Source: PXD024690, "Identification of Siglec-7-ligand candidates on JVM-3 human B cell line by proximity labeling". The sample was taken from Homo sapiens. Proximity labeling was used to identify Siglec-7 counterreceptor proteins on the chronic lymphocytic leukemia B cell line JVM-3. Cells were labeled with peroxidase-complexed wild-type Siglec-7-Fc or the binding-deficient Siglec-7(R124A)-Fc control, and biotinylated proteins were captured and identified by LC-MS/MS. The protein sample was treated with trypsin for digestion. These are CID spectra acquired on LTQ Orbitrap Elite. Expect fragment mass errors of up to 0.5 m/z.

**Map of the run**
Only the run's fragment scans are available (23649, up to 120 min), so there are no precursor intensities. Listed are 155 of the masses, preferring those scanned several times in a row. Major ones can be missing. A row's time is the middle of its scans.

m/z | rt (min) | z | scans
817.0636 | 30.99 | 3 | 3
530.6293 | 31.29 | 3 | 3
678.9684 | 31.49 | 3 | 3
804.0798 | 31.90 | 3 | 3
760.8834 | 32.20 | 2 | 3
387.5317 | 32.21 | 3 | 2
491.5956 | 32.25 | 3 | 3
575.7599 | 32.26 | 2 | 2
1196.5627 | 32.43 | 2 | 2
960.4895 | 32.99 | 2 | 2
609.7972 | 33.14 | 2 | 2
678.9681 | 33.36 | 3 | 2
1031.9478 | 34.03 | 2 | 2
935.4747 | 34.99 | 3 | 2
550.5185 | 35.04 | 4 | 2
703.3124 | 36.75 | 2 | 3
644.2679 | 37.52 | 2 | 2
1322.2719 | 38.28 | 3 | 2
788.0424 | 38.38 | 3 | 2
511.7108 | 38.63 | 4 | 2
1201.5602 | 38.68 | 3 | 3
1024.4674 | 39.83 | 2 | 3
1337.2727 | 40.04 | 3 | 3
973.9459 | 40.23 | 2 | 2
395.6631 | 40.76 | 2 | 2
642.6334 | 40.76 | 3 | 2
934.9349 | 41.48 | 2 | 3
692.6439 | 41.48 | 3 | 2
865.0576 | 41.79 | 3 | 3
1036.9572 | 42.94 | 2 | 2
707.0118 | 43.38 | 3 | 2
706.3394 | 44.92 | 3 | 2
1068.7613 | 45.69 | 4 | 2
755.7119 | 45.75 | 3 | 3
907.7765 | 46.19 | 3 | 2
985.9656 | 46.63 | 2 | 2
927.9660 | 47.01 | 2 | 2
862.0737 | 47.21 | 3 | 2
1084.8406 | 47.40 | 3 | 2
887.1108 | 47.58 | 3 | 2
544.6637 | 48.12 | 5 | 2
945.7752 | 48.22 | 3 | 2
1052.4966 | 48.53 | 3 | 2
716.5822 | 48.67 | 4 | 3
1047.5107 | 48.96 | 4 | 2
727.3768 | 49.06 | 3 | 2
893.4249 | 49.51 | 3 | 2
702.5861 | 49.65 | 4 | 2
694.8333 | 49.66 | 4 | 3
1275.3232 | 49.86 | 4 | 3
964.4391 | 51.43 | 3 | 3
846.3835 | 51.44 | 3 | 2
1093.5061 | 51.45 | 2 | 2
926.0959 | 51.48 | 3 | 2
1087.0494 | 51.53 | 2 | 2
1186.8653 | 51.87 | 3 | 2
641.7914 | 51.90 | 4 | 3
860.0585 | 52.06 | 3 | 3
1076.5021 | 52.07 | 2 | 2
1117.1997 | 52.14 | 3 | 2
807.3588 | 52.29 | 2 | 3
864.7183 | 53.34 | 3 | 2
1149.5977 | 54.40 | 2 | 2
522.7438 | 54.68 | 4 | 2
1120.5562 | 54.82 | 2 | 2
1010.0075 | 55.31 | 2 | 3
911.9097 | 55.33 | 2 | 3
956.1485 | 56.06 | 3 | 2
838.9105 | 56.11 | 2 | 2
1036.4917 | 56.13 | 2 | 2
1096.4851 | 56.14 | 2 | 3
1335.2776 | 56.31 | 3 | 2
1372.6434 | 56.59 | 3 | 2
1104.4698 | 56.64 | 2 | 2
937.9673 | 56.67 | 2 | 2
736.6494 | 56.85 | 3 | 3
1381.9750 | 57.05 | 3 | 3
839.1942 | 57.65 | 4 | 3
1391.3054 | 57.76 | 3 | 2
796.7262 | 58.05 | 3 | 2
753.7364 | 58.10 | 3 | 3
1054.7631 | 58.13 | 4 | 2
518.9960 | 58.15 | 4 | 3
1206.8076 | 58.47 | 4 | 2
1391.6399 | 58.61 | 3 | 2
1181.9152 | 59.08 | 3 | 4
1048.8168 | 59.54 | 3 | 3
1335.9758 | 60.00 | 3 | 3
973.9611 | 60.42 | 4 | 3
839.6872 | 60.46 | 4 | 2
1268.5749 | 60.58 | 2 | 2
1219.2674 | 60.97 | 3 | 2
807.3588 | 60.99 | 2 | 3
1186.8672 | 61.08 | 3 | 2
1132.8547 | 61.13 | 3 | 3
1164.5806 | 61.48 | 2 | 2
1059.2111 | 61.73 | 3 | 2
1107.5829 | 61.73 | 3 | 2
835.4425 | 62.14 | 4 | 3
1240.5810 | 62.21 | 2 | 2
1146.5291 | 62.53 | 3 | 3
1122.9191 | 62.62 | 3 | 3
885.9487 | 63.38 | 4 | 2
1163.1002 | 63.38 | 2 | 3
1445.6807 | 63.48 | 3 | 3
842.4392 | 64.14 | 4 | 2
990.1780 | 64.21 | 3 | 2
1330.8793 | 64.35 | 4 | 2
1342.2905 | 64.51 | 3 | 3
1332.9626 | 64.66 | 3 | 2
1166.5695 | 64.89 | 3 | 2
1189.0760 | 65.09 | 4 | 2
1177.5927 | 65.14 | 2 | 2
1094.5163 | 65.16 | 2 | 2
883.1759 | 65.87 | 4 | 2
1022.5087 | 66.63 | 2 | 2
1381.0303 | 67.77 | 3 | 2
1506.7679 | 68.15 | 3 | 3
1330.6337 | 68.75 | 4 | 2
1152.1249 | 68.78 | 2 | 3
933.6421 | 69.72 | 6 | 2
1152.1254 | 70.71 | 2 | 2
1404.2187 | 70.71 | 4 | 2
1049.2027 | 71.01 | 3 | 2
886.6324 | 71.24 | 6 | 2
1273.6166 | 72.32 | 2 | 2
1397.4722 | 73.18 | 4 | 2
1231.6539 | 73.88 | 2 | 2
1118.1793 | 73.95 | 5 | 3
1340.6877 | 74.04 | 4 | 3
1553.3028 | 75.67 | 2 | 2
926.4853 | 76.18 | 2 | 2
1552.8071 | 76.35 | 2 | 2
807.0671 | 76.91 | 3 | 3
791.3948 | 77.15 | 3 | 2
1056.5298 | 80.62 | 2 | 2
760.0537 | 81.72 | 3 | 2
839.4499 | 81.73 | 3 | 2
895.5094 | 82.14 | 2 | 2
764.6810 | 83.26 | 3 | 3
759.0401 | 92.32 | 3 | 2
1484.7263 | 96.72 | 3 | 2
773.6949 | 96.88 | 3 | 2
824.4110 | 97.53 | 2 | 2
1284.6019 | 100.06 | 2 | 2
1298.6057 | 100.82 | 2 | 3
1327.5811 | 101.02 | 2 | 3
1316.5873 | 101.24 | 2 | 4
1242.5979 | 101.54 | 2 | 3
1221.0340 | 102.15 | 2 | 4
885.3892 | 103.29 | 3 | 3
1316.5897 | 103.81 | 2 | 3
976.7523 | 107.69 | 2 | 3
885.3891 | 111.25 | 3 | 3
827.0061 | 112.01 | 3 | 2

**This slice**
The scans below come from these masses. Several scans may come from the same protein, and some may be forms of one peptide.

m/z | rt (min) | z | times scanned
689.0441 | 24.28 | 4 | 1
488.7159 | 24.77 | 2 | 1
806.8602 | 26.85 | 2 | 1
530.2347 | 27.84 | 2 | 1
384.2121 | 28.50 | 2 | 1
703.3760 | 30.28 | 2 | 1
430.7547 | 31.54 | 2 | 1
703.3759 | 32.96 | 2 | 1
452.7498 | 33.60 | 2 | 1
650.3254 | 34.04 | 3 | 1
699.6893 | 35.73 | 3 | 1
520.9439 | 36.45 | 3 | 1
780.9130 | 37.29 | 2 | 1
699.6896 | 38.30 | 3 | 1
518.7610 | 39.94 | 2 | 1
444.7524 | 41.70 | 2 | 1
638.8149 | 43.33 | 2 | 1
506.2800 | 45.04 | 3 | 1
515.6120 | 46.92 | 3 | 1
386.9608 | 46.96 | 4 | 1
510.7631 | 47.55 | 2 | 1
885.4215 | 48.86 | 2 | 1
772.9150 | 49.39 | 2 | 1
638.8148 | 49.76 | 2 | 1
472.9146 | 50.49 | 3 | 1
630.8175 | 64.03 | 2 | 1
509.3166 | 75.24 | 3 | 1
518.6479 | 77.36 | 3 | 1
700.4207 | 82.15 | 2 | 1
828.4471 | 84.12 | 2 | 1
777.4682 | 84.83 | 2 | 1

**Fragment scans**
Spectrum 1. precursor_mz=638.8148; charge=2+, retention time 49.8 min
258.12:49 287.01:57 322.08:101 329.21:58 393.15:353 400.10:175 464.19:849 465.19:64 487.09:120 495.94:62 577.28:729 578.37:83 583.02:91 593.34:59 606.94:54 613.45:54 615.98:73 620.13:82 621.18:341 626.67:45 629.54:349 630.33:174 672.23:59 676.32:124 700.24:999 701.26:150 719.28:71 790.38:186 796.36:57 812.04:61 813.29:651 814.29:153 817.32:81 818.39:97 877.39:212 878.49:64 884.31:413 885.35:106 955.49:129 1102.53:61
Shortlist: {"[Formyl]-EELSNVLAAM[Oxidation]R": 0.90}
Source protein: Large ribosomal subunit protein eL36 (RPL36, Q9Y3U8)
Marked peaks: 322.08 -> y2 +M[Oxidation]R; 393.15 -> y3 +A; 464.19 -> y4 +A; 577.28 -> y5 +L; 676.32 -> y6 +V; 790.38 -> y7 +N; 877.39 -> y8 +S; 495.94 -> y9++ +L; 287.01 -> b2 +[Formyl]-EE; 400.10 -> b3 +L; 487.09 -> b4 +S; 700.24 -> b6 +NV; 813.29 -> b7 +L; 884.31 -> b8 +A; 955.49 -> b9 +A; 796.36 -> b7-NH3; 672.23 -> a6; 629.54 -> prec-H2O++; 465.19 -> y4 iso1; 578.37 -> y5 iso1; 701.26 -> b6 iso1; 814.29 -> b7 iso1; 878.49 -> y8 iso1; 885.35 -> b8 iso1

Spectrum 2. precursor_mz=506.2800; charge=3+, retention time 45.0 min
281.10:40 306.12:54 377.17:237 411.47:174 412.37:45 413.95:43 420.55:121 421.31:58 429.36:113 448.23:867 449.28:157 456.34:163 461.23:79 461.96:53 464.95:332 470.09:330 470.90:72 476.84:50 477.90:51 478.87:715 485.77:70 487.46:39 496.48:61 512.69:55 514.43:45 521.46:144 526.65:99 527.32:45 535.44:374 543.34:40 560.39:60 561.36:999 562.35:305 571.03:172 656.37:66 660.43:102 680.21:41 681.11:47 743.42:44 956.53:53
Shortlist: {"KREELSNVLAAMR": 0.99}
Source protein: Large ribosomal subunit protein eL36 (RPL36, Q9Y3U8)
Marked peaks: 306.12 -> y2 +MR; 377.17 -> y3 +A; 448.23 -> y4 +A; 561.36 -> y5 +L; 660.43 -> y6 +V; 656.37 -> b5; 743.42 -> b6 +S; 429.36 -> b7++ +N; 956.53 -> b8 +V; 478.87 -> b8++; 535.44 -> b9++ +L; 571.03 -> b10++ +A; 420.55 -> b7-H2O++ or b7-NH3++; 526.65 -> b9-H2O++ or b9-NH3++; 449.28 -> y4 iso1; 562.35 -> y5 iso1

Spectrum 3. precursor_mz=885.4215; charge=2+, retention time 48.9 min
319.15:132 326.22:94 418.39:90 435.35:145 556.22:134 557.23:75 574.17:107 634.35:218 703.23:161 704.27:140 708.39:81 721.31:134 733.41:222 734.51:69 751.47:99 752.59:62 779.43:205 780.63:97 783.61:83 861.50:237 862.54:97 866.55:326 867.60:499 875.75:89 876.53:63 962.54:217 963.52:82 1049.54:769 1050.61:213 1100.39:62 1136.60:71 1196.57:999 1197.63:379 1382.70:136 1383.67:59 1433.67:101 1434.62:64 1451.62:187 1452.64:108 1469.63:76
Shortlist: {"GENSWFSTQVDTVATK": 0.99}
Source protein: Amino acid transporter heavy chain SLC3A2 (SLC3A2, P08195)
Marked peaks: 319.15 -> y3 +ATK; 418.39 -> y4 +V; 634.35 -> y6 +DT; 733.41 -> y7 +V; 861.50 -> y8 +Q; 962.54 -> y9 +T; 1049.54 -> y10 +S; 1196.57 -> y11 +F; 1382.70 -> y12 +W; 1469.63 -> y13 +S; 574.17 -> b5; 721.31 -> b6 +F; 1136.60 -> b10; 1451.62 -> b13 +DTV; 783.61 -> y14-H2O++; 556.22 -> b5-H2O; 703.23 -> b6-H2O; 1433.67 -> b13-H2O; 734.51 -> y7 iso1; 862.54 -> y8 iso1; 963.52 -> y9 iso1; 1050.61 -> y10 iso1; 1197.63 -> y11 iso1; 1383.67 -> y12 iso1; 1452.64 -> b13 iso1

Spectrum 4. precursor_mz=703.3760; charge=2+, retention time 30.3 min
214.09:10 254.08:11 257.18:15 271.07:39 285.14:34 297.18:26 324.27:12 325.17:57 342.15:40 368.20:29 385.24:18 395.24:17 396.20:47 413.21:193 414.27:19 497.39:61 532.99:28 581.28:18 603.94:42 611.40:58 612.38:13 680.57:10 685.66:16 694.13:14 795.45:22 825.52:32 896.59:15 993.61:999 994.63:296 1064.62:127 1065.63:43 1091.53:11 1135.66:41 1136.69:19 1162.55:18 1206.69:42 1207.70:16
Shortlist: {"AQAAAPAS[Formyl]VPAQAPK": 0.90}
Source protein: Large ribosomal subunit protein eL29 (RPL29, P47914)
Marked peaks: 611.40 -> y6; 825.52 -> y8 +S[Formyl]V; 993.61 -> y10 +PA; 1064.62 -> y11 +A; 532.99 -> y11++; 1135.66 -> y12 +A; 1206.69 -> y13 +A; 603.94 -> y13++; 271.07 -> b3 +AQA; 342.15 -> b4 +A; 413.21 -> b5 +A; 795.45 -> b9; 297.18 -> y3-H2O; 325.17 -> b4-NH3; 395.24 -> b5-H2O; 396.20 -> b5-NH3; 414.27 -> b5 iso1; 612.38 -> y6 iso1; 994.63 -> y10 iso1; 1065.63 -> y11 iso1; 1136.69 -> y12 iso1; 1207.70 -> y13 iso1

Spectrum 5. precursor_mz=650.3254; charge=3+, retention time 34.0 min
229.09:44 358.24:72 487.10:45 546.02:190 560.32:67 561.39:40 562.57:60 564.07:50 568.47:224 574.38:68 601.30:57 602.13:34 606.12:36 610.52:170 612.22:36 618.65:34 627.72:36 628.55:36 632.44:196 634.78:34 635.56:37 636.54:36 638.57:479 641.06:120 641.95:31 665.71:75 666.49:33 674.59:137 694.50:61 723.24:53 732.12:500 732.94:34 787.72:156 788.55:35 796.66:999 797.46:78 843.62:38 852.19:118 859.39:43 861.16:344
Shortlist: {"[Formyl]-SLEEDQEPIVSHQKPGK": 0.30, "S[Formyl]LEEDQEPIVSHQKPGK": 0.10, "another sequence or form": 0.60}
Source protein: Elongin-A (ELOA, Q14241), if the peptide is right
Marked peaks (top candidate): 694.50 -> y6; 546.02 -> y10++; 610.52 -> y11++ +E; 674.59 -> y12++ +Q; 732.12 -> y13++ +D; 796.66 -> y14++ +E; 861.16 -> y15++ +E; 229.09 -> b2 +[Formyl]-SL; 358.24 -> b3 +E; 487.10 -> b4 +E; 859.39 -> b7 +DQE; 628.55 -> b11++; 787.72 -> y14-H2O++; 852.19 -> y15-H2O++; 568.47 -> y15-H2O+++

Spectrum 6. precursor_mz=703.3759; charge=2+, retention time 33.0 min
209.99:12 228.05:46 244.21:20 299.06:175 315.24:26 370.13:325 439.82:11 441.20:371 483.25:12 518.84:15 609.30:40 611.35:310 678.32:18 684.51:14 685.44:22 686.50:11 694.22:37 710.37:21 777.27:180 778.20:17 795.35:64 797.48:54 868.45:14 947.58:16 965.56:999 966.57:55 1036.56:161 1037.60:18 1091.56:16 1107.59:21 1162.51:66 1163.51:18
Shortlist: {"[Formyl]-AQAAAPASVPAQAPK": 0.90}
Source protein: Large ribosomal subunit protein eL29 (RPL29, P47914)
Marked peaks: 244.21 -> y2 +PK; 315.24 -> y3 +A; 611.35 -> y6 +PAQ; 710.37 -> y7 +V; 797.48 -> y8 +S; 965.56 -> y10 +PA; 1036.56 -> y11 +A; 1107.59 -> y12 +A; 228.05 -> b2 +[Formyl]-AQ; 299.06 -> b3 +A; 370.13 -> b4 +A; 441.20 -> b5 +A; 609.30 -> b7 +PA; 795.35 -> b9 +SV; 1091.56 -> b12 +PAQ; 1162.51 -> b13 +A; 678.32 -> b8-H2O; 777.27 -> b9-H2O; 694.22 -> prec-H2O++; 778.20 -> b9-H2O iso1; 966.57 -> y10 iso1; 1037.60 -> y11 iso1; 1163.51 -> b13 iso1

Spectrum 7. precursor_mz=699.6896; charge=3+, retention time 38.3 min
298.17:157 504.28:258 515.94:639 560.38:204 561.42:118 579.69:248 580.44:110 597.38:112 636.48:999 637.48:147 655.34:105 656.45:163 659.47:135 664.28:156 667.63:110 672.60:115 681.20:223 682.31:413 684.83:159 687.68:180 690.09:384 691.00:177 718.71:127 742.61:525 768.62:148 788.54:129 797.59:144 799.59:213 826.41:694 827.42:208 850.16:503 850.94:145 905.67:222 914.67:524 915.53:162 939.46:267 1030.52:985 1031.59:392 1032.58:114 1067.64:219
Shortlist: {"[Formyl]-KLETNPDIKPSNVEPMEK": 0.30, "K[Formyl]LETNPDIKPSNVEPMEK": 0.05, "another sequence or form": 0.65}
Source protein: Guanine nucleotide-binding protein-like 3 (GNL3, Q9BVP2), if the peptide is right
Marked peaks (top candidate): 504.28 -> y4; 1030.52 -> y9; 515.94 -> y9++; 579.69 -> y10++ +K; 636.48 -> y11++ +I; 742.61 -> y13++ +PD; 799.59 -> y14++ +N; 850.16 -> y15++ +T; 914.67 -> y16++ +E; 826.41 -> b7; 939.46 -> b8 +I; 1067.64 -> b9 +K; 797.59 -> b14++; 684.83 -> y12-H2O++; 597.38 -> b5-NH3; 788.54 -> b14-H2O++; 827.42 -> b7 iso1; 1031.59 -> y9 iso1

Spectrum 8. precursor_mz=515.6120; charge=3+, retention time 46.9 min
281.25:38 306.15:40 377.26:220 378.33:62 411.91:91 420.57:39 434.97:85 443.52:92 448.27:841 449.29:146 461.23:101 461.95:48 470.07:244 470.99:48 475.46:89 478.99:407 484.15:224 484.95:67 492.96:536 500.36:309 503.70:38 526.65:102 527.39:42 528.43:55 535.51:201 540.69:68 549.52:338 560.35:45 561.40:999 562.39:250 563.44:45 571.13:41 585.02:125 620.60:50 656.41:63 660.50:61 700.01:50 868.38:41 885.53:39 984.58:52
Relative to scan 2, the neutral mass is about 28.00 Da heavier. Recurring here: that scan's b5, y2, y3, y4, y5 and y6. Shifted by that mass, divided by the ion's charge: that scan's b7++ to 443.52, b8 to 984.58, b8++ to 492.96, b9++ to 549.52, b10++ to 585.02.
Shortlist: {"KREELS[Formyl]NVLAAMR": 0.55, "[Formyl]-KREELSNVLAAMR": 0.25, "K[Formyl]REELSNVLAAMR": 0.05, "another sequence or form": 0.15}
Source protein: Large ribosomal subunit protein eL36 (RPL36, Q9Y3U8)
Marked peaks (top candidate): 306.15 -> y2 +MR; 377.26 -> y3 +A; 448.27 -> y4 +A; 561.40 -> y5 +L; 281.25 -> y5++; 660.50 -> y6 +V; 656.41 -> b5; 885.53 -> b7 +S[Formyl]N; 443.52 -> b7++; 984.58 -> b8 +V; 492.96 -> b8++; 549.52 -> b9++ +L; 585.02 -> b10++ +A; 620.60 -> b11++ +A; 700.01 -> y12-H2O++; 484.15 -> b8-H2O++ or b8-NH3++; 378.33 -> y3 iso1; 449.29 -> y4 iso1; 562.39 -> y5 iso1

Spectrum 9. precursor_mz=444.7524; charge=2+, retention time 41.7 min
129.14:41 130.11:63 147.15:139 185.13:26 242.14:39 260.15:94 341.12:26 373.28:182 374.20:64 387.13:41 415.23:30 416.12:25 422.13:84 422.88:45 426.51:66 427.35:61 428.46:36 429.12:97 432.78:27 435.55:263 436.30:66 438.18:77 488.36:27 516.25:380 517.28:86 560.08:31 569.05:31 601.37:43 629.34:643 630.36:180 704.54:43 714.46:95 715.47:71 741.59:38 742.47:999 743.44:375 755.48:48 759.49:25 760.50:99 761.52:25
Shortlist: {"[Formyl]-RAMELLK": 0.85, "another sequence or form": 0.15}
Source protein: Large ribosomal subunit protein eL36 (RPL36, Q9Y3U8) (or a close relative)
Marked peaks: 147.15 -> y1 +K; 260.15 -> y2 +L; 373.28 -> y3 +L; 704.54 -> y6 +AME; 185.13 -> b1 +[Formyl]-R; 387.13 -> b3 +AM; 516.25 -> b4 +E; 629.34 -> b5 +L; 742.47 -> b6 +L; 129.14 -> y1-H2O; 130.11 -> y1-NH3; 242.14 -> y2-H2O; 601.37 -> a5; 714.46 -> a6; 435.55 -> prec-H2O++; 374.20 -> y3 iso1; 517.28 -> b4 iso1; 630.36 -> b5 iso1; 743.44 -> b6 iso1

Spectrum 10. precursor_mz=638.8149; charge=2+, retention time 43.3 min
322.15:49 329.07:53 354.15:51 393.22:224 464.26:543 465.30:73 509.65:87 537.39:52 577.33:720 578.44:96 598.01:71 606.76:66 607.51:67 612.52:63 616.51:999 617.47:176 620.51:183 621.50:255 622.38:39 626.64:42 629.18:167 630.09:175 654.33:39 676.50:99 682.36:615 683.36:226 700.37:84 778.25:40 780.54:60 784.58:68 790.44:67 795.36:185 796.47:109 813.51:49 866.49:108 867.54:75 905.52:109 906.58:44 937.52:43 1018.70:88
Same precursor as scan 1, but 6 min earlier. A modification may sit on another residue here, which would move the fragments between the two sites. Shared peaks include scan 1's b6, b7, y2, y3, y4, y5, y6 and y7.
Shortlist: {"EELS[Formyl]NVLAAM[Oxidation]R": 0.90}
Source protein: Large ribosomal subunit protein eL36 (RPL36, Q9Y3U8)
Marked peaks: 322.15 -> y2 +M[Oxidation]R; 393.22 -> y3 +A; 464.26 -> y4 +A; 577.33 -> y5 +L; 676.50 -> y6 +V; 790.44 -> y7 +N; 905.52 -> y8 +S[Formyl]; 1018.70 -> y9 +L; 700.37 -> b6; 813.51 -> b7 +L; 354.15 -> b3-H2O; 682.36 -> b6-H2O; 795.36 -> b7-H2O; 866.49 -> b8-H2O; 937.52 -> b9-H2O; 630.09 -> prec-H2O++; 465.30 -> y4 iso1; 578.44 -> y5 iso1; 906.58 -> y8 iso1

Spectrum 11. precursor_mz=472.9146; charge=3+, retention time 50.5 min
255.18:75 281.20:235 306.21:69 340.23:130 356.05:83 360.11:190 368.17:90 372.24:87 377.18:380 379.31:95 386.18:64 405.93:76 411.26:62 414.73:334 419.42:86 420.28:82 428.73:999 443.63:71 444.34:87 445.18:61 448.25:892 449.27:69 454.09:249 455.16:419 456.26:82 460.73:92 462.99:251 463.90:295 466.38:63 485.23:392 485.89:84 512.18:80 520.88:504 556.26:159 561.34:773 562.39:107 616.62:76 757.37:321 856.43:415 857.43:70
Compared with scan 2, this peptide measures about 100.10 Da lighter. Shared peaks include that scan's y2, y3, y4 and y5. Shifted by that mass, divided by the ion's charge: that scan's b7++ to 379.31 (b6++ here), b8 to 856.43 (b7 here), b8++ to 428.73 (b7++ here), b9++ to 485.23 (b8++ here), b10++ to 520.88 (b9++ here).
Shortlist: {"REELS[Formyl]NVLAAMR": 0.55, "[Formyl]-REELSNVLAAMR": 0.30, "another sequence or form": 0.15}
Source protein: Large ribosomal subunit protein eL36 (RPL36, Q9Y3U8)
Marked peaks (top candidate): 306.21 -> y2 +MR; 377.18 -> y3 +A; 448.25 -> y4 +A; 561.34 -> y5 +L; 281.20 -> y5++; 757.37 -> b6; 379.31 -> b6++; 856.43 -> b7 +V; 428.73 -> b7++; 485.23 -> b8++ +L; 520.88 -> b9++ +A; 556.26 -> b10++ +A; 360.11 -> y3-NH3; 449.27 -> y4 iso1; 562.39 -> y5 iso1; 857.43 -> b7 iso1

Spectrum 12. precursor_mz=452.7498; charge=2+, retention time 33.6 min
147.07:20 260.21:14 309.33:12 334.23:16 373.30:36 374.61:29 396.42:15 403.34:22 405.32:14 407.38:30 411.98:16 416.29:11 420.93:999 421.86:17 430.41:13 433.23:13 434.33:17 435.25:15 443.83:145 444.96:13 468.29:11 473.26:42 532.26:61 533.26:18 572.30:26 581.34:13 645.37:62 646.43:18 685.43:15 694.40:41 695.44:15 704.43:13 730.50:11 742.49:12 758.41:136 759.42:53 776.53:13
Relative to scan 9, the neutral mass is about 15.99 Da heavier. Recurring here: that scan's y1 and y3. Shifted by that mass: that scan's b3 to 403.34, b4 to 532.26, b5 to 645.37, b6 to 758.41.
Shortlist: {"[Formyl]-RAM[Oxidation]ELLK": 0.75, "another sequence or form": 0.25}
Source protein: Large ribosomal subunit protein eL36 (RPL36, Q9Y3U8) (or a close relative), if the peptide is right
Marked peaks: 147.07 -> y1 +K; 373.30 -> y3 +LL; 403.34 -> b3 +[Formyl]-RAM[Oxidation]; 532.26 -> b4 +E; 645.37 -> b5 +L; 758.41 -> b6 +L; 443.83 -> prec-H2O++; 533.26 -> b4 iso1; 646.43 -> b5 iso1; 759.42 -> b6 iso1

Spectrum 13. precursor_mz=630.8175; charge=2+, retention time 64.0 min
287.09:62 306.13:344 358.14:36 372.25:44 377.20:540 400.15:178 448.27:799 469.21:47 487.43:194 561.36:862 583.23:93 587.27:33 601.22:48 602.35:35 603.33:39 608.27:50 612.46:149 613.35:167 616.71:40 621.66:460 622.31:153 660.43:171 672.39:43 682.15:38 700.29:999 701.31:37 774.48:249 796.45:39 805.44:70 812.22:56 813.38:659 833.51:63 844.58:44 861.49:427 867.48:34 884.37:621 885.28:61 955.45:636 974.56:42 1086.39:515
Against scan 1, this peptide measures about 15.99 Da lighter. The peaks in common include scan 1's b2, b3, b6, b7, b8 and b9. Shifted by that mass: scan 1's y2 to 306.13, y3 to 377.20, y4 to 448.27, y5 to 561.36, y6 to 660.43.
Shortlist: {"[Formyl]-EELSNVLAAMR": 0.90}
Source protein: Large ribosomal subunit protein eL36 (RPL36, Q9Y3U8)
Marked peaks: 306.13 -> y2 +MR; 377.20 -> y3 +A; 448.27 -> y4 +A; 561.36 -> y5 +L; 660.43 -> y6 +V; 774.48 -> y7 +N; 861.49 -> y8 +S; 974.56 -> y9 +L; 287.09 -> b2 +[Formyl]-EE; 400.15 -> b3 +L; 601.22 -> b5 +SN; 700.29 -> b6 +V; 813.38 -> b7 +L; 884.37 -> b8 +A; 955.45 -> b9 +A; 1086.39 -> b10 +M; 844.58 -> y8-NH3; 469.21 -> b4-H2O; 583.23 -> b5-H2O; 682.15 -> b6-H2O; 796.45 -> b7-NH3; 867.48 -> b8-NH3; 372.25 -> a3; 672.39 -> a6; 621.66 -> prec-H2O++; 701.31 -> b6 iso1; 885.28 -> b8 iso1

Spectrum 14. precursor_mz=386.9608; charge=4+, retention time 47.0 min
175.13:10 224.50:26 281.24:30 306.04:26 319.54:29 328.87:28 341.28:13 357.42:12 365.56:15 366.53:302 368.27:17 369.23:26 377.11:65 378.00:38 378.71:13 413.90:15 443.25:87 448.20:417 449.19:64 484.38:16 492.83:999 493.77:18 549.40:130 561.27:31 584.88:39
Compared with scan 2, the neutral mass is about 28.00 Da heavier. Recurring here: scan 2's y2, y3, y4 and y5. Shifted by that mass, divided by the ion's charge: that scan's b7++ to 443.25, b8++ to 492.83, b9++ to 549.40, b10++ to 584.88.
Shortlist: {"KREELS[Formyl]NVLAAMR": 0.60, "[Formyl]-KREELSNVLAAMR": 0.25, "another sequence or form": 0.15}
Source protein: Large ribosomal subunit protein eL36 (RPL36, Q9Y3U8)
Marked peaks (top candidate): 306.04 -> y2 +MR; 377.11 -> y3 +A; 448.20 -> y4 +A; 224.50 -> y4++; 561.27 -> y5 +L; 281.24 -> y5++; 443.25 -> b7++; 492.83 -> b8++ +V; 549.40 -> b9++ +L; 366.53 -> b9+++; 584.88 -> b10++ +A; 449.19 -> y4 iso1

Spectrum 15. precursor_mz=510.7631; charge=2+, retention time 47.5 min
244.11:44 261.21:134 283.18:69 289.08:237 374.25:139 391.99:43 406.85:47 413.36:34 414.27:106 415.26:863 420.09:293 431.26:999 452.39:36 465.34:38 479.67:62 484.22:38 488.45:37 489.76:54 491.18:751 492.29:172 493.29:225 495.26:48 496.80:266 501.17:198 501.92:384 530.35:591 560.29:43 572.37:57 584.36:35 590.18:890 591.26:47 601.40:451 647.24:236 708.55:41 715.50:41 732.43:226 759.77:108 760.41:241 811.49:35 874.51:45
Shortlist: {"[Formyl]-YPMAVGLNK": 0.90}
Source protein: Large ribosomal subunit protein eL36 (RPL36, Q9Y3U8)
Marked peaks: 261.21 -> y2 +NK; 374.25 -> y3 +L; 431.26 -> y4 +G; 530.35 -> y5 +V; 601.40 -> y6 +A; 732.43 -> y7 +M; 415.26 -> y8++ +P; 289.08 -> b2 +[Formyl]-YP; 420.09 -> b3 +M; 491.18 -> b4 +A; 590.18 -> b5 +V; 647.24 -> b6 +G; 760.41 -> b7 +L; 874.51 -> b8 +N; 244.11 -> y2-NH3; 414.27 -> y4-NH3; 584.36 -> y6-NH3; 811.49 -> y8-H2O; 572.37 -> b5-H2O; 501.92 -> prec-H2O++; 492.29 -> b4 iso1; 591.26 -> b5 iso1

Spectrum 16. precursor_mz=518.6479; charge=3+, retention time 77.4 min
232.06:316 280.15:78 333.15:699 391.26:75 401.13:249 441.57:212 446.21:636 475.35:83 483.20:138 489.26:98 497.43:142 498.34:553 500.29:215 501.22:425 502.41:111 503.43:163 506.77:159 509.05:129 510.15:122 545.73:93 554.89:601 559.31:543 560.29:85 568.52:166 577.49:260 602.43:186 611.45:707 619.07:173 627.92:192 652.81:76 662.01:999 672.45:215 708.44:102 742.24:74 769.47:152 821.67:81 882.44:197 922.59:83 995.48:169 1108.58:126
Shortlist: {"[Formyl]-ASITPGTILIILTGR": 0.75, "AS[Formyl]ITPGTILIILTGR": 0.10, "another sequence or form": 0.15}
Source protein: Large ribosomal subunit protein eL6 (RPL6, Q02878)
Marked peaks (top candidate): 232.06 -> y2 +GR; 333.15 -> y3 +T; 446.21 -> y4 +L; 559.31 -> y5 +I; 280.15 -> y5++; 672.45 -> y6 +I; 500.29 -> y9++ +TIL; 577.49 -> y11++ +PG; 627.92 -> y12++ +T; 401.13 -> b4; 769.47 -> b8; 882.44 -> b9 +L; 995.48 -> b10 +I; 1108.58 -> b11 +I; 554.89 -> b11++; 611.45 -> b12++ +L; 662.01 -> b13++ +T; 568.52 -> y11-H2O++; 619.07 -> y12-H2O++; 489.26 -> b10-H2O++; 545.73 -> b11-H2O++; 602.43 -> b12-H2O++; 652.81 -> b13-H2O++; 498.34 -> b10++ or b5; 560.29 -> y5 iso1

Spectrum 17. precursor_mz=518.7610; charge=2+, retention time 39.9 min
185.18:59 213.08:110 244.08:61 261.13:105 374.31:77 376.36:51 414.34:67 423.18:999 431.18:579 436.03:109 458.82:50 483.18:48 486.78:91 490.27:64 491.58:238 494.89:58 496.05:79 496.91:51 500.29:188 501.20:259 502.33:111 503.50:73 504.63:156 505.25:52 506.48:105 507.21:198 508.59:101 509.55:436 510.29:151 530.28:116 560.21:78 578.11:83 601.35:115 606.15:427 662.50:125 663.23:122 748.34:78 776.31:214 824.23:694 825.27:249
Against scan 15, the neutral mass is about 16.00 Da heavier. Shared peaks include that scan's y2, y3, y4, y5 and y6. Shifted by that mass: scan 15's b3 to 436.03, b4 to 507.21, b5 to 606.15, b6 to 663.23, b7 to 776.31.
Shortlist: {"[Formyl]-YPM[Oxidation]AVGLNK": 0.90}
Source protein: Large ribosomal subunit protein eL36 (RPL36, Q9Y3U8)
Marked peaks: 261.13 -> y2 +NK; 374.31 -> y3 +L; 431.18 -> y4 +G; 530.28 -> y5 +V; 601.35 -> y6 +A; 423.18 -> y8++ +PM[Oxidation]; 436.03 -> b3 +[Formyl]-YPM[Oxidation]; 507.21 -> b4 +A; 606.15 -> b5 +V; 663.23 -> b6 +G; 776.31 -> b7 +L; 244.08 -> y2-NH3; 509.55 -> prec-H2O++

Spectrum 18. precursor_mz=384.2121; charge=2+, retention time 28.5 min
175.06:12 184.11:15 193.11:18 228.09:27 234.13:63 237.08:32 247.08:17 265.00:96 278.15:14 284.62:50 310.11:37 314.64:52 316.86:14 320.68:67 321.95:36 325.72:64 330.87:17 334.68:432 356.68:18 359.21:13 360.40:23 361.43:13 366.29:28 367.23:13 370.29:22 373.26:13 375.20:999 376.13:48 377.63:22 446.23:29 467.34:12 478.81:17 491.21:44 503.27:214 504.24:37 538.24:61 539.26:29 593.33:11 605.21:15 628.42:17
Shortlist: {"[Formyl]-VHGSLAR": 0.85, "another sequence or form": 0.15}
Source protein: Ubiquitin-like FUBI-ribosomal protein eS30 fusion protein (FAU, P62861)
Marked peaks: 446.23 -> y4; 503.27 -> y5 +G; 320.68 -> y6++ +H; 265.00 -> b2 +[Formyl]-VH; 321.95 -> b3 +G; 228.09 -> y2-H2O; 237.08 -> a2; 375.20 -> prec-H2O++

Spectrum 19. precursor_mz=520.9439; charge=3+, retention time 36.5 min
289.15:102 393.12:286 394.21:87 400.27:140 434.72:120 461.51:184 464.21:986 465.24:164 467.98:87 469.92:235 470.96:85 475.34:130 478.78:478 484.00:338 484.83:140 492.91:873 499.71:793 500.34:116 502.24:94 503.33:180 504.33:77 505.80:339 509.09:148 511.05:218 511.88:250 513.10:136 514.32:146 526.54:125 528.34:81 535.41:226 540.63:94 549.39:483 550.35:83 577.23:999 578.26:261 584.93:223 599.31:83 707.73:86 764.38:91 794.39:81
Shortlist: {"KREELS[Formyl]NVLAAM[Oxidation]R": 0.20, "[Formyl]-KREELSNVLAAM[Oxidation]R": 0.10, "another sequence or form": 0.70}
Source protein: Large ribosomal subunit protein eL36 (RPL36, Q9Y3U8), if the peptide is right
Marked peaks (top candidate): 393.12 -> y3 +AM[Oxidation]R; 464.21 -> y4 +A; 577.23 -> y5 +L; 492.91 -> b8++; 549.39 -> b9++ +L; 584.93 -> b10++ +A; 394.21 -> y3 iso1; 465.24 -> y4 iso1; 578.26 -> y5 iso1

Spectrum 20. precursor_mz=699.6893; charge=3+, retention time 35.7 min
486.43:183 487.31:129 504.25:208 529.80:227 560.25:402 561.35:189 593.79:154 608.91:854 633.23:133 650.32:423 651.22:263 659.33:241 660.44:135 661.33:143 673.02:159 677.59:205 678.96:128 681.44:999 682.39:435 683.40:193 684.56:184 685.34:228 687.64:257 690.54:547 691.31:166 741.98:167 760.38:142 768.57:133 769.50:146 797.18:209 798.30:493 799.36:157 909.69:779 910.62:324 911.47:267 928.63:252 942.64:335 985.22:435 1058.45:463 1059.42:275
Shortlist: {"KLETNPDIKPS[Formyl]NVEPMEK": 0.25, "another sequence or form": 0.75}
Source protein: Guanine nucleotide-binding protein-like 3 (GNL3, Q9BVP2), if the peptide is right
Marked peaks: 504.25 -> y4; 633.23 -> y5 +E; 1058.45 -> y9; 529.80 -> y9++; 593.79 -> y10++ +K; 650.32 -> y11++ +I; 928.63 -> y16++; 985.22 -> y17++ +L; 798.30 -> b7; 799.36 -> b7 iso1; 1059.42 -> y9 iso1

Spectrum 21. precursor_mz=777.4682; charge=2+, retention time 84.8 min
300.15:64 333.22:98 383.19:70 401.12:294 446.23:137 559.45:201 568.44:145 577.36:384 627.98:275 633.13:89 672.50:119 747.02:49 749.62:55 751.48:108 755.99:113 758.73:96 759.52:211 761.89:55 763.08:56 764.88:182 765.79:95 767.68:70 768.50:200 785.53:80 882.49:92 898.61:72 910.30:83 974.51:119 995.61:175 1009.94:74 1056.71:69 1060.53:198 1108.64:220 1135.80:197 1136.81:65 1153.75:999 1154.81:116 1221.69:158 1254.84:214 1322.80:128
Shortlist: {"[Formyl]-ASITPGTILIILTGR": 0.80, "AS[Formyl]ITPGTILIILTGR": 0.05}
Source protein: Large ribosomal subunit protein eL6 (RPL6, Q02878)
Marked peaks (top candidate): 333.22 -> y3 +TGR; 446.23 -> y4 +L; 559.45 -> y5 +I; 672.50 -> y6 +I; 785.53 -> y7 +L; 898.61 -> y8 +I; 1056.71 -> y10 +GT; 1153.75 -> y11 +P; 577.36 -> y11++; 1254.84 -> y12 +T; 627.98 -> y12++; 300.15 -> b3 +[Formyl]-ASI; 401.12 -> b4 +T; 882.49 -> b9; 995.61 -> b10 +I; 1108.64 -> b11 +I; 1221.69 -> b12 +L; 1322.80 -> b13 +T; 767.68 -> y7-H2O; 1135.80 -> y11-H2O; 568.44 -> y11-H2O++; 383.19 -> b4-H2O; 751.48 -> b8-H2O; 1154.81 -> y11 iso1

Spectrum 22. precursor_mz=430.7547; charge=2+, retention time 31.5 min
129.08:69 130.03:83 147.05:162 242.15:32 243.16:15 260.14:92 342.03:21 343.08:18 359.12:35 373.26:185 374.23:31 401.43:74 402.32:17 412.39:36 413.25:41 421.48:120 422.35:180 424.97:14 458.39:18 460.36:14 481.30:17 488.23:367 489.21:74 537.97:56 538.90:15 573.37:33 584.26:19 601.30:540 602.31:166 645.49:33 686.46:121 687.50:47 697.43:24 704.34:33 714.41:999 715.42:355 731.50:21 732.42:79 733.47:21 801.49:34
Against scan 9, this peptide measures about 28.00 Da lighter. Recurring here: that scan's y1, y2, y3 and y6. Moved by the same mass: scan 9's b3 to 359.12, b4 to 488.23, b5 to 601.30, b6 to 714.41.
Shortlist: {"RAMELLK": 0.99}
Source protein: Large ribosomal subunit protein eL36 (RPL36, Q9Y3U8) (or a close relative)
Marked peaks: 147.05 -> y1 +K; 260.14 -> y2 +L; 373.26 -> y3 +L; 704.34 -> y6 +AME; 359.12 -> b3 +RAM; 488.23 -> b4 +E; 601.30 -> b5 +L; 714.41 -> b6 +L; 130.03 -> y1-NH3; 242.15 -> y2-H2O; 342.03 -> b3-NH3; 584.26 -> b5-NH3; 697.43 -> b6-NH3; 573.37 -> a5; 686.46 -> a6 or y6-H2O; 421.48 -> prec-H2O++; 374.23 -> y3 iso1; 489.21 -> b4 iso1; 602.31 -> b5 iso1; 715.42 -> b6 iso1

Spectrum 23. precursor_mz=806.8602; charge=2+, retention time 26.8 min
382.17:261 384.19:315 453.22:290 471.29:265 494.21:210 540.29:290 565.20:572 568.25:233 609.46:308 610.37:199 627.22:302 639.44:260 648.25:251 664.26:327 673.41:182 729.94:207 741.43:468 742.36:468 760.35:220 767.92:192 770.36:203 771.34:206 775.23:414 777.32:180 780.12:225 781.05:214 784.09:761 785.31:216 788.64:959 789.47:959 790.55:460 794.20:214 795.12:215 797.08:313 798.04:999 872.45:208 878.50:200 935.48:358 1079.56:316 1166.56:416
Shortlist: {"GPYESGSGHS[Formyl]SGLGHR": 0.25, "GPYESGSGHSS[Formyl]GLGHR": 0.15, "another sequence or form": 0.60}
Source protein: Hornerin (HRNR, Q86YZ3), a common contaminant, if the peptide is right
Marked peaks (top candidate): 741.43 -> y7; 878.50 -> y8 +H; 935.48 -> y9 +G; 1079.56 -> y11 +GS; 540.29 -> y11++; 1166.56 -> y12 +S; 648.25 -> y13++ +E; 729.94 -> y14++ +Y; 872.45 -> b9; 494.21 -> b10++ +S[Formyl]; 639.44 -> y13-H2O++; 798.04 -> prec-H2O++

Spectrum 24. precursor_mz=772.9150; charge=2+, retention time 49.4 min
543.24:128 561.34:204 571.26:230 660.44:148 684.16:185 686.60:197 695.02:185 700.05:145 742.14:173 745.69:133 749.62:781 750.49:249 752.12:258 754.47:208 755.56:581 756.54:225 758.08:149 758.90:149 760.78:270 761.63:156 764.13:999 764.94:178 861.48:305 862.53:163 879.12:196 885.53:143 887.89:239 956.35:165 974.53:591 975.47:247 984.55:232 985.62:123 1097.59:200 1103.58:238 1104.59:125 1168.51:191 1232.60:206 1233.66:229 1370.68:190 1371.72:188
Relative to scan 2, the neutral mass is about 28.00 Da heavier. Shared peaks include that scan's y5 and y6. Shifted by that mass: that scan's b8 to 984.55.
Shortlist: {"[Formyl]-KREELSNVLAAMR": 0.70, "K[Formyl]REELSNVLAAMR": 0.15, "another sequence or form": 0.15}
Source protein: Large ribosomal subunit protein eL36 (RPL36, Q9Y3U8)
Marked peaks (top candidate): 561.34 -> y5; 660.44 -> y6 +V; 861.48 -> y8 +SN; 974.53 -> y9 +L; 1103.58 -> y10 +E; 1232.60 -> y11 +E; 695.02 -> y12++ +R; 571.26 -> b4; 885.53 -> b7 +LSN; 984.55 -> b8 +V; 1097.59 -> b9 +L; 1168.51 -> b10 +A; 1370.68 -> b12 +AM; 543.24 -> a4 or y5-H2O; 764.13 -> prec-H2O++; 862.53 -> y8 iso1; 975.47 -> y9 iso1; 985.62 -> b8 iso1; 1104.59 -> y10 iso1

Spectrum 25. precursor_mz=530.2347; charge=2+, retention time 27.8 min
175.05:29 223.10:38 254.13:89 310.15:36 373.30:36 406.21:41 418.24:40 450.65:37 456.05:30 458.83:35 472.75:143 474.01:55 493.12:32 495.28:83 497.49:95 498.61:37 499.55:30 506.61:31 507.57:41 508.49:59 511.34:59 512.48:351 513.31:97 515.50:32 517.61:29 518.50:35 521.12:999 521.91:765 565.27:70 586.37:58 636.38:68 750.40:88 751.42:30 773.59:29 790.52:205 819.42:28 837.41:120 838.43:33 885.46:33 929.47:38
Shortlist: {"[Formyl]-GHSNAFQDR": 0.85, "another sequence or form": 0.15}
Source protein: Elongin-A (ELOA, Q14241)
Marked peaks: 175.05 -> y1 +R; 418.24 -> y3 +QD; 565.27 -> y4 +F; 636.38 -> y5 +A; 750.40 -> y6 +N; 837.41 -> y7 +S; 223.10 -> b2 +[Formyl]-GH; 310.15 -> b3 +S; 495.28 -> b5 +NA; 885.46 -> b8 +FQD; 819.42 -> y7-H2O; 406.21 -> b4-H2O; 521.12 -> prec-H2O++; 751.42 -> y6 iso1; 838.43 -> y7 iso1

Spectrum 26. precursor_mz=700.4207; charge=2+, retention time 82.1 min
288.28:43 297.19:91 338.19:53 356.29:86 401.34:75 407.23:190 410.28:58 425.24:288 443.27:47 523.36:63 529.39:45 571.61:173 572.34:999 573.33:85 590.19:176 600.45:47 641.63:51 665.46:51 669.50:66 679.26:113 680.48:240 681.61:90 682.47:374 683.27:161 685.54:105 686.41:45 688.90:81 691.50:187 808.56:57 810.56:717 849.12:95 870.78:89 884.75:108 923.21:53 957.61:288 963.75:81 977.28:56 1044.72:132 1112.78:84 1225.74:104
Shortlist: {"[Formyl]-LLTSFLPAQLLR": 0.85, "another sequence or form": 0.15}
Source protein: Amino acid transporter heavy chain SLC3A2 (SLC3A2, P08195)
Marked peaks: 288.28 -> y2 +LR; 401.34 -> y3 +L; 529.39 -> y4 +Q; 600.45 -> y5 +A; 810.56 -> y7 +LP; 957.61 -> y8 +F; 1044.72 -> y9 +S; 356.29 -> b3 +[Formyl]-LLT; 443.27 -> b4 +S; 1112.78 -> b10; 1225.74 -> b11 +L; 680.48 -> y6-NH3; 338.19 -> b3-H2O; 425.24 -> b4-H2O; 572.34 -> b5-H2O; 691.50 -> prec-H2O++; 573.33 -> b5-H2O iso1; 681.61 -> y6-NH3 iso1

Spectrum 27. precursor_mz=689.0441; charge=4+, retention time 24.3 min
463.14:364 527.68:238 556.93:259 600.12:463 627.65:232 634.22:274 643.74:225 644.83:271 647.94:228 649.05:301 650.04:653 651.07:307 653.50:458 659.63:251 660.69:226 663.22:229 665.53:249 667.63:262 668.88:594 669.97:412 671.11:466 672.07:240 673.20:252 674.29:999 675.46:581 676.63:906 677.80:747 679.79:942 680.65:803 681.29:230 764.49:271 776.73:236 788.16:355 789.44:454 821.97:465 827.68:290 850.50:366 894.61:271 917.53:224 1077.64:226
Shortlist: not identified

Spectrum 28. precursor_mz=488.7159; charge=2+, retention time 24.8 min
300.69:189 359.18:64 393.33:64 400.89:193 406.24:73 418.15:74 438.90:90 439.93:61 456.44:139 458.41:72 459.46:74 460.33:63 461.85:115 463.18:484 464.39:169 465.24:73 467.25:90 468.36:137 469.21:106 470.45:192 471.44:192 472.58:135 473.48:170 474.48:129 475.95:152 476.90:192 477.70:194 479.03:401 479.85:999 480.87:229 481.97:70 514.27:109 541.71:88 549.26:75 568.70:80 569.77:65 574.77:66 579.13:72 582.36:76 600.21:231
Shortlist: {"[Formyl]-YGQHGSGSR": 0.80, "another sequence or form": 0.20}
Source protein: Hornerin (HRNR, Q86YZ3), a common contaminant, if the peptide is right
Marked peaks: 406.24 -> y4; 463.18 -> y5 +G; 600.21 -> y6 +H; 300.69 -> y6++; 514.27 -> b4; 582.36 -> y6-H2O; 359.18 -> b3-H2O; 479.85 -> prec-H2O++

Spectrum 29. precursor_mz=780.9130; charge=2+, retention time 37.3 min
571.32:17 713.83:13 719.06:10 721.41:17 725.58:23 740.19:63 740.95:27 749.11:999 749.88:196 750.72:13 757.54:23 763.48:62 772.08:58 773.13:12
Shortlist: no peptide assigned

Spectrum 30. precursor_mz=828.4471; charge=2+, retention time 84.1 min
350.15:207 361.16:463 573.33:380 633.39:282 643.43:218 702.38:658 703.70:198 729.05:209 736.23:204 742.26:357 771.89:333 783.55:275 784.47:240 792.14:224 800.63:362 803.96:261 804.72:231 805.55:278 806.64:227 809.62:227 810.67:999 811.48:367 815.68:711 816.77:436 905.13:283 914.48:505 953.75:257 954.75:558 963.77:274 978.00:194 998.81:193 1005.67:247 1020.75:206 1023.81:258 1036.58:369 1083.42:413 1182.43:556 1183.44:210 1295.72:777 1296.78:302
Shortlist: {"[Formyl]-VIEASDVVLEVLDAR": 0.85, "another sequence or form": 0.15}
Source protein: Guanine nucleotide-binding protein-like 3 (GNL3, Q9BVP2)
Marked peaks: 361.16 -> y3 +DAR; 573.33 -> y5 +VL; 702.38 -> y6 +E; 815.68 -> y7 +L; 914.48 -> y8 +V; 643.43 -> b6; 742.26 -> b7 +V; 954.75 -> b9 +VL; 1083.42 -> b10 +E; 1182.43 -> b11 +V; 1295.72 -> b12 +L; 816.77 -> y7 iso1; 1183.44 -> b11 iso1; 1296.78 -> b12 iso1

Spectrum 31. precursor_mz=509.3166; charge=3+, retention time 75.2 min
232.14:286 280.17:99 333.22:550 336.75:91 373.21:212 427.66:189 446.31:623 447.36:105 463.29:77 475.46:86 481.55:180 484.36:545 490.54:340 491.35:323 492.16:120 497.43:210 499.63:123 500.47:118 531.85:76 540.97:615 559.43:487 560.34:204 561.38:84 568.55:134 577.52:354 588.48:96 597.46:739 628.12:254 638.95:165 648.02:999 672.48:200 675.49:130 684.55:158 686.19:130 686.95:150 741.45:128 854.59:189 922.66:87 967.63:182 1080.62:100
Shortlist: {"ASITPGTILIILTGR": 0.99}
Source protein: Large ribosomal subunit protein eL6 (RPL6, Q02878)
Marked peaks: 232.14 -> y2 +GR; 333.22 -> y3 +T; 446.31 -> y4 +L; 559.43 -> y5 +I; 280.17 -> y5++; 672.48 -> y6 +I; 336.75 -> y6++; 577.52 -> y11++; 628.12 -> y12++ +T; 684.55 -> y13++ +I; 373.21 -> b4; 741.45 -> b8; 854.59 -> b9 +L; 427.66 -> b9++; 967.63 -> b10 +I; 484.36 -> b10++; 1080.62 -> b11 +I; 540.97 -> b11++; 597.46 -> b12++ +L; 648.02 -> b13++ +T; 568.55 -> y11-H2O++; 675.49 -> y13-H2O++; 475.46 -> b10-H2O++; 531.85 -> b11-H2O++; 588.48 -> b12-H2O++; 638.95 -> b13-H2O++; 447.36 -> y4 iso1; 560.34 -> y5 iso1

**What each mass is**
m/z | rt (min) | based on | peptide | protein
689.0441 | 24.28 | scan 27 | unknown | -
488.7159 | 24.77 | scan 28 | [Formyl]-YGQHGSGSR (uncertain) | HRNR, a contaminant, if the peptide is right
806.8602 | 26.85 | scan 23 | GPYESGSGHS[Formyl]SGLGHR (only a guess) | HRNR, a contaminant, if the peptide is right
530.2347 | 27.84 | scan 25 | [Formyl]-GHSNAFQDR | ELOA
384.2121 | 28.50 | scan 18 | [Formyl]-VHGSLAR | FAU
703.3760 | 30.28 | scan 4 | AQAAAPAS[Formyl]VPAQAPK | RPL29
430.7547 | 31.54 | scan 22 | RAMELLK | RPL36 (or a close relative)
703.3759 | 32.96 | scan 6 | [Formyl]-AQAAAPASVPAQAPK | RPL29
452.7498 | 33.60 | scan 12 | [Formyl]-RAM[Oxidation]ELLK (uncertain) | RPL36 (or a close relative), if the peptide is right
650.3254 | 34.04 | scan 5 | [Formyl]-SLEEDQEPIVSHQKPGK (only a guess) | ELOA, if the peptide is right
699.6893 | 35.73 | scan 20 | KLETNPDIKPS[Formyl]NVEPMEK (only a guess) | GNL3, if the peptide is right
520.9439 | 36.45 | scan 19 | KREELS[Formyl]NVLAAM[Oxidation]R (only a guess) | RPL36, if the peptide is right
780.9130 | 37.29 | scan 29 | unknown | -
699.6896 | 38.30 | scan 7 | [Formyl]-KLETNPDIKPSNVEPMEK (only a guess) | GNL3, if the peptide is right
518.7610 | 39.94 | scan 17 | [Formyl]-YPM[Oxidation]AVGLNK | RPL36
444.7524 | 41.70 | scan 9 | [Formyl]-RAMELLK | RPL36 (or a close relative)
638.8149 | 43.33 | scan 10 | EELS[Formyl]NVLAAM[Oxidation]R | RPL36
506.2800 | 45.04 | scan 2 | KREELSNVLAAMR | RPL36
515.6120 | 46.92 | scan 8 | KREELS[Formyl]NVLAAMR (site uncertain) | RPL36
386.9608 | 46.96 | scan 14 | KREELS[Formyl]NVLAAMR (site uncertain) | RPL36
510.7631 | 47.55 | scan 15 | [Formyl]-YPMAVGLNK | RPL36
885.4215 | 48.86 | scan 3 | GENSWFSTQVDTVATK | SLC3A2
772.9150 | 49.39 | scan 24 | [Formyl]-KREELSNVLAAMR (site uncertain) | RPL36
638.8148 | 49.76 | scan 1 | [Formyl]-EELSNVLAAM[Oxidation]R | RPL36
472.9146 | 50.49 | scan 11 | REELS[Formyl]NVLAAMR (site uncertain) | RPL36
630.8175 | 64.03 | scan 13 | [Formyl]-EELSNVLAAMR | RPL36
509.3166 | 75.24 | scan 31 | ASITPGTILIILTGR | RPL6
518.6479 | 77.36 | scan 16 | [Formyl]-ASITPGTILIILTGR (site uncertain) | RPL6
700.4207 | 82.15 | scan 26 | [Formyl]-LLTSFLPAQLLR | SLC3A2
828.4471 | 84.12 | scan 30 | [Formyl]-VIEASDVVLEVLDAR | GNL3
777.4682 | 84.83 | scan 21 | [Formyl]-ASITPGTILIILTGR (site uncertain) | RPL6

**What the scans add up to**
- Scans 1, 2, 8, 9, 10, 11, 13, 14, 15, 17, 22 and 24: 5 peptides of Large ribosomal subunit protein eL36 (RPL36, Q9Y3U8). These scans cover residues 5-13, 56-62 and 86-98 of its 105 residues. 1 of the peptides could also come from a close relative. Scans 12 and 19 may belong here too.
- Scans 3 and 26: 2 peptides of Amino acid transporter heavy chain SLC3A2 (SLC3A2, P08195). These scans cover residues 314-329 and 440-451 of its 630 residues.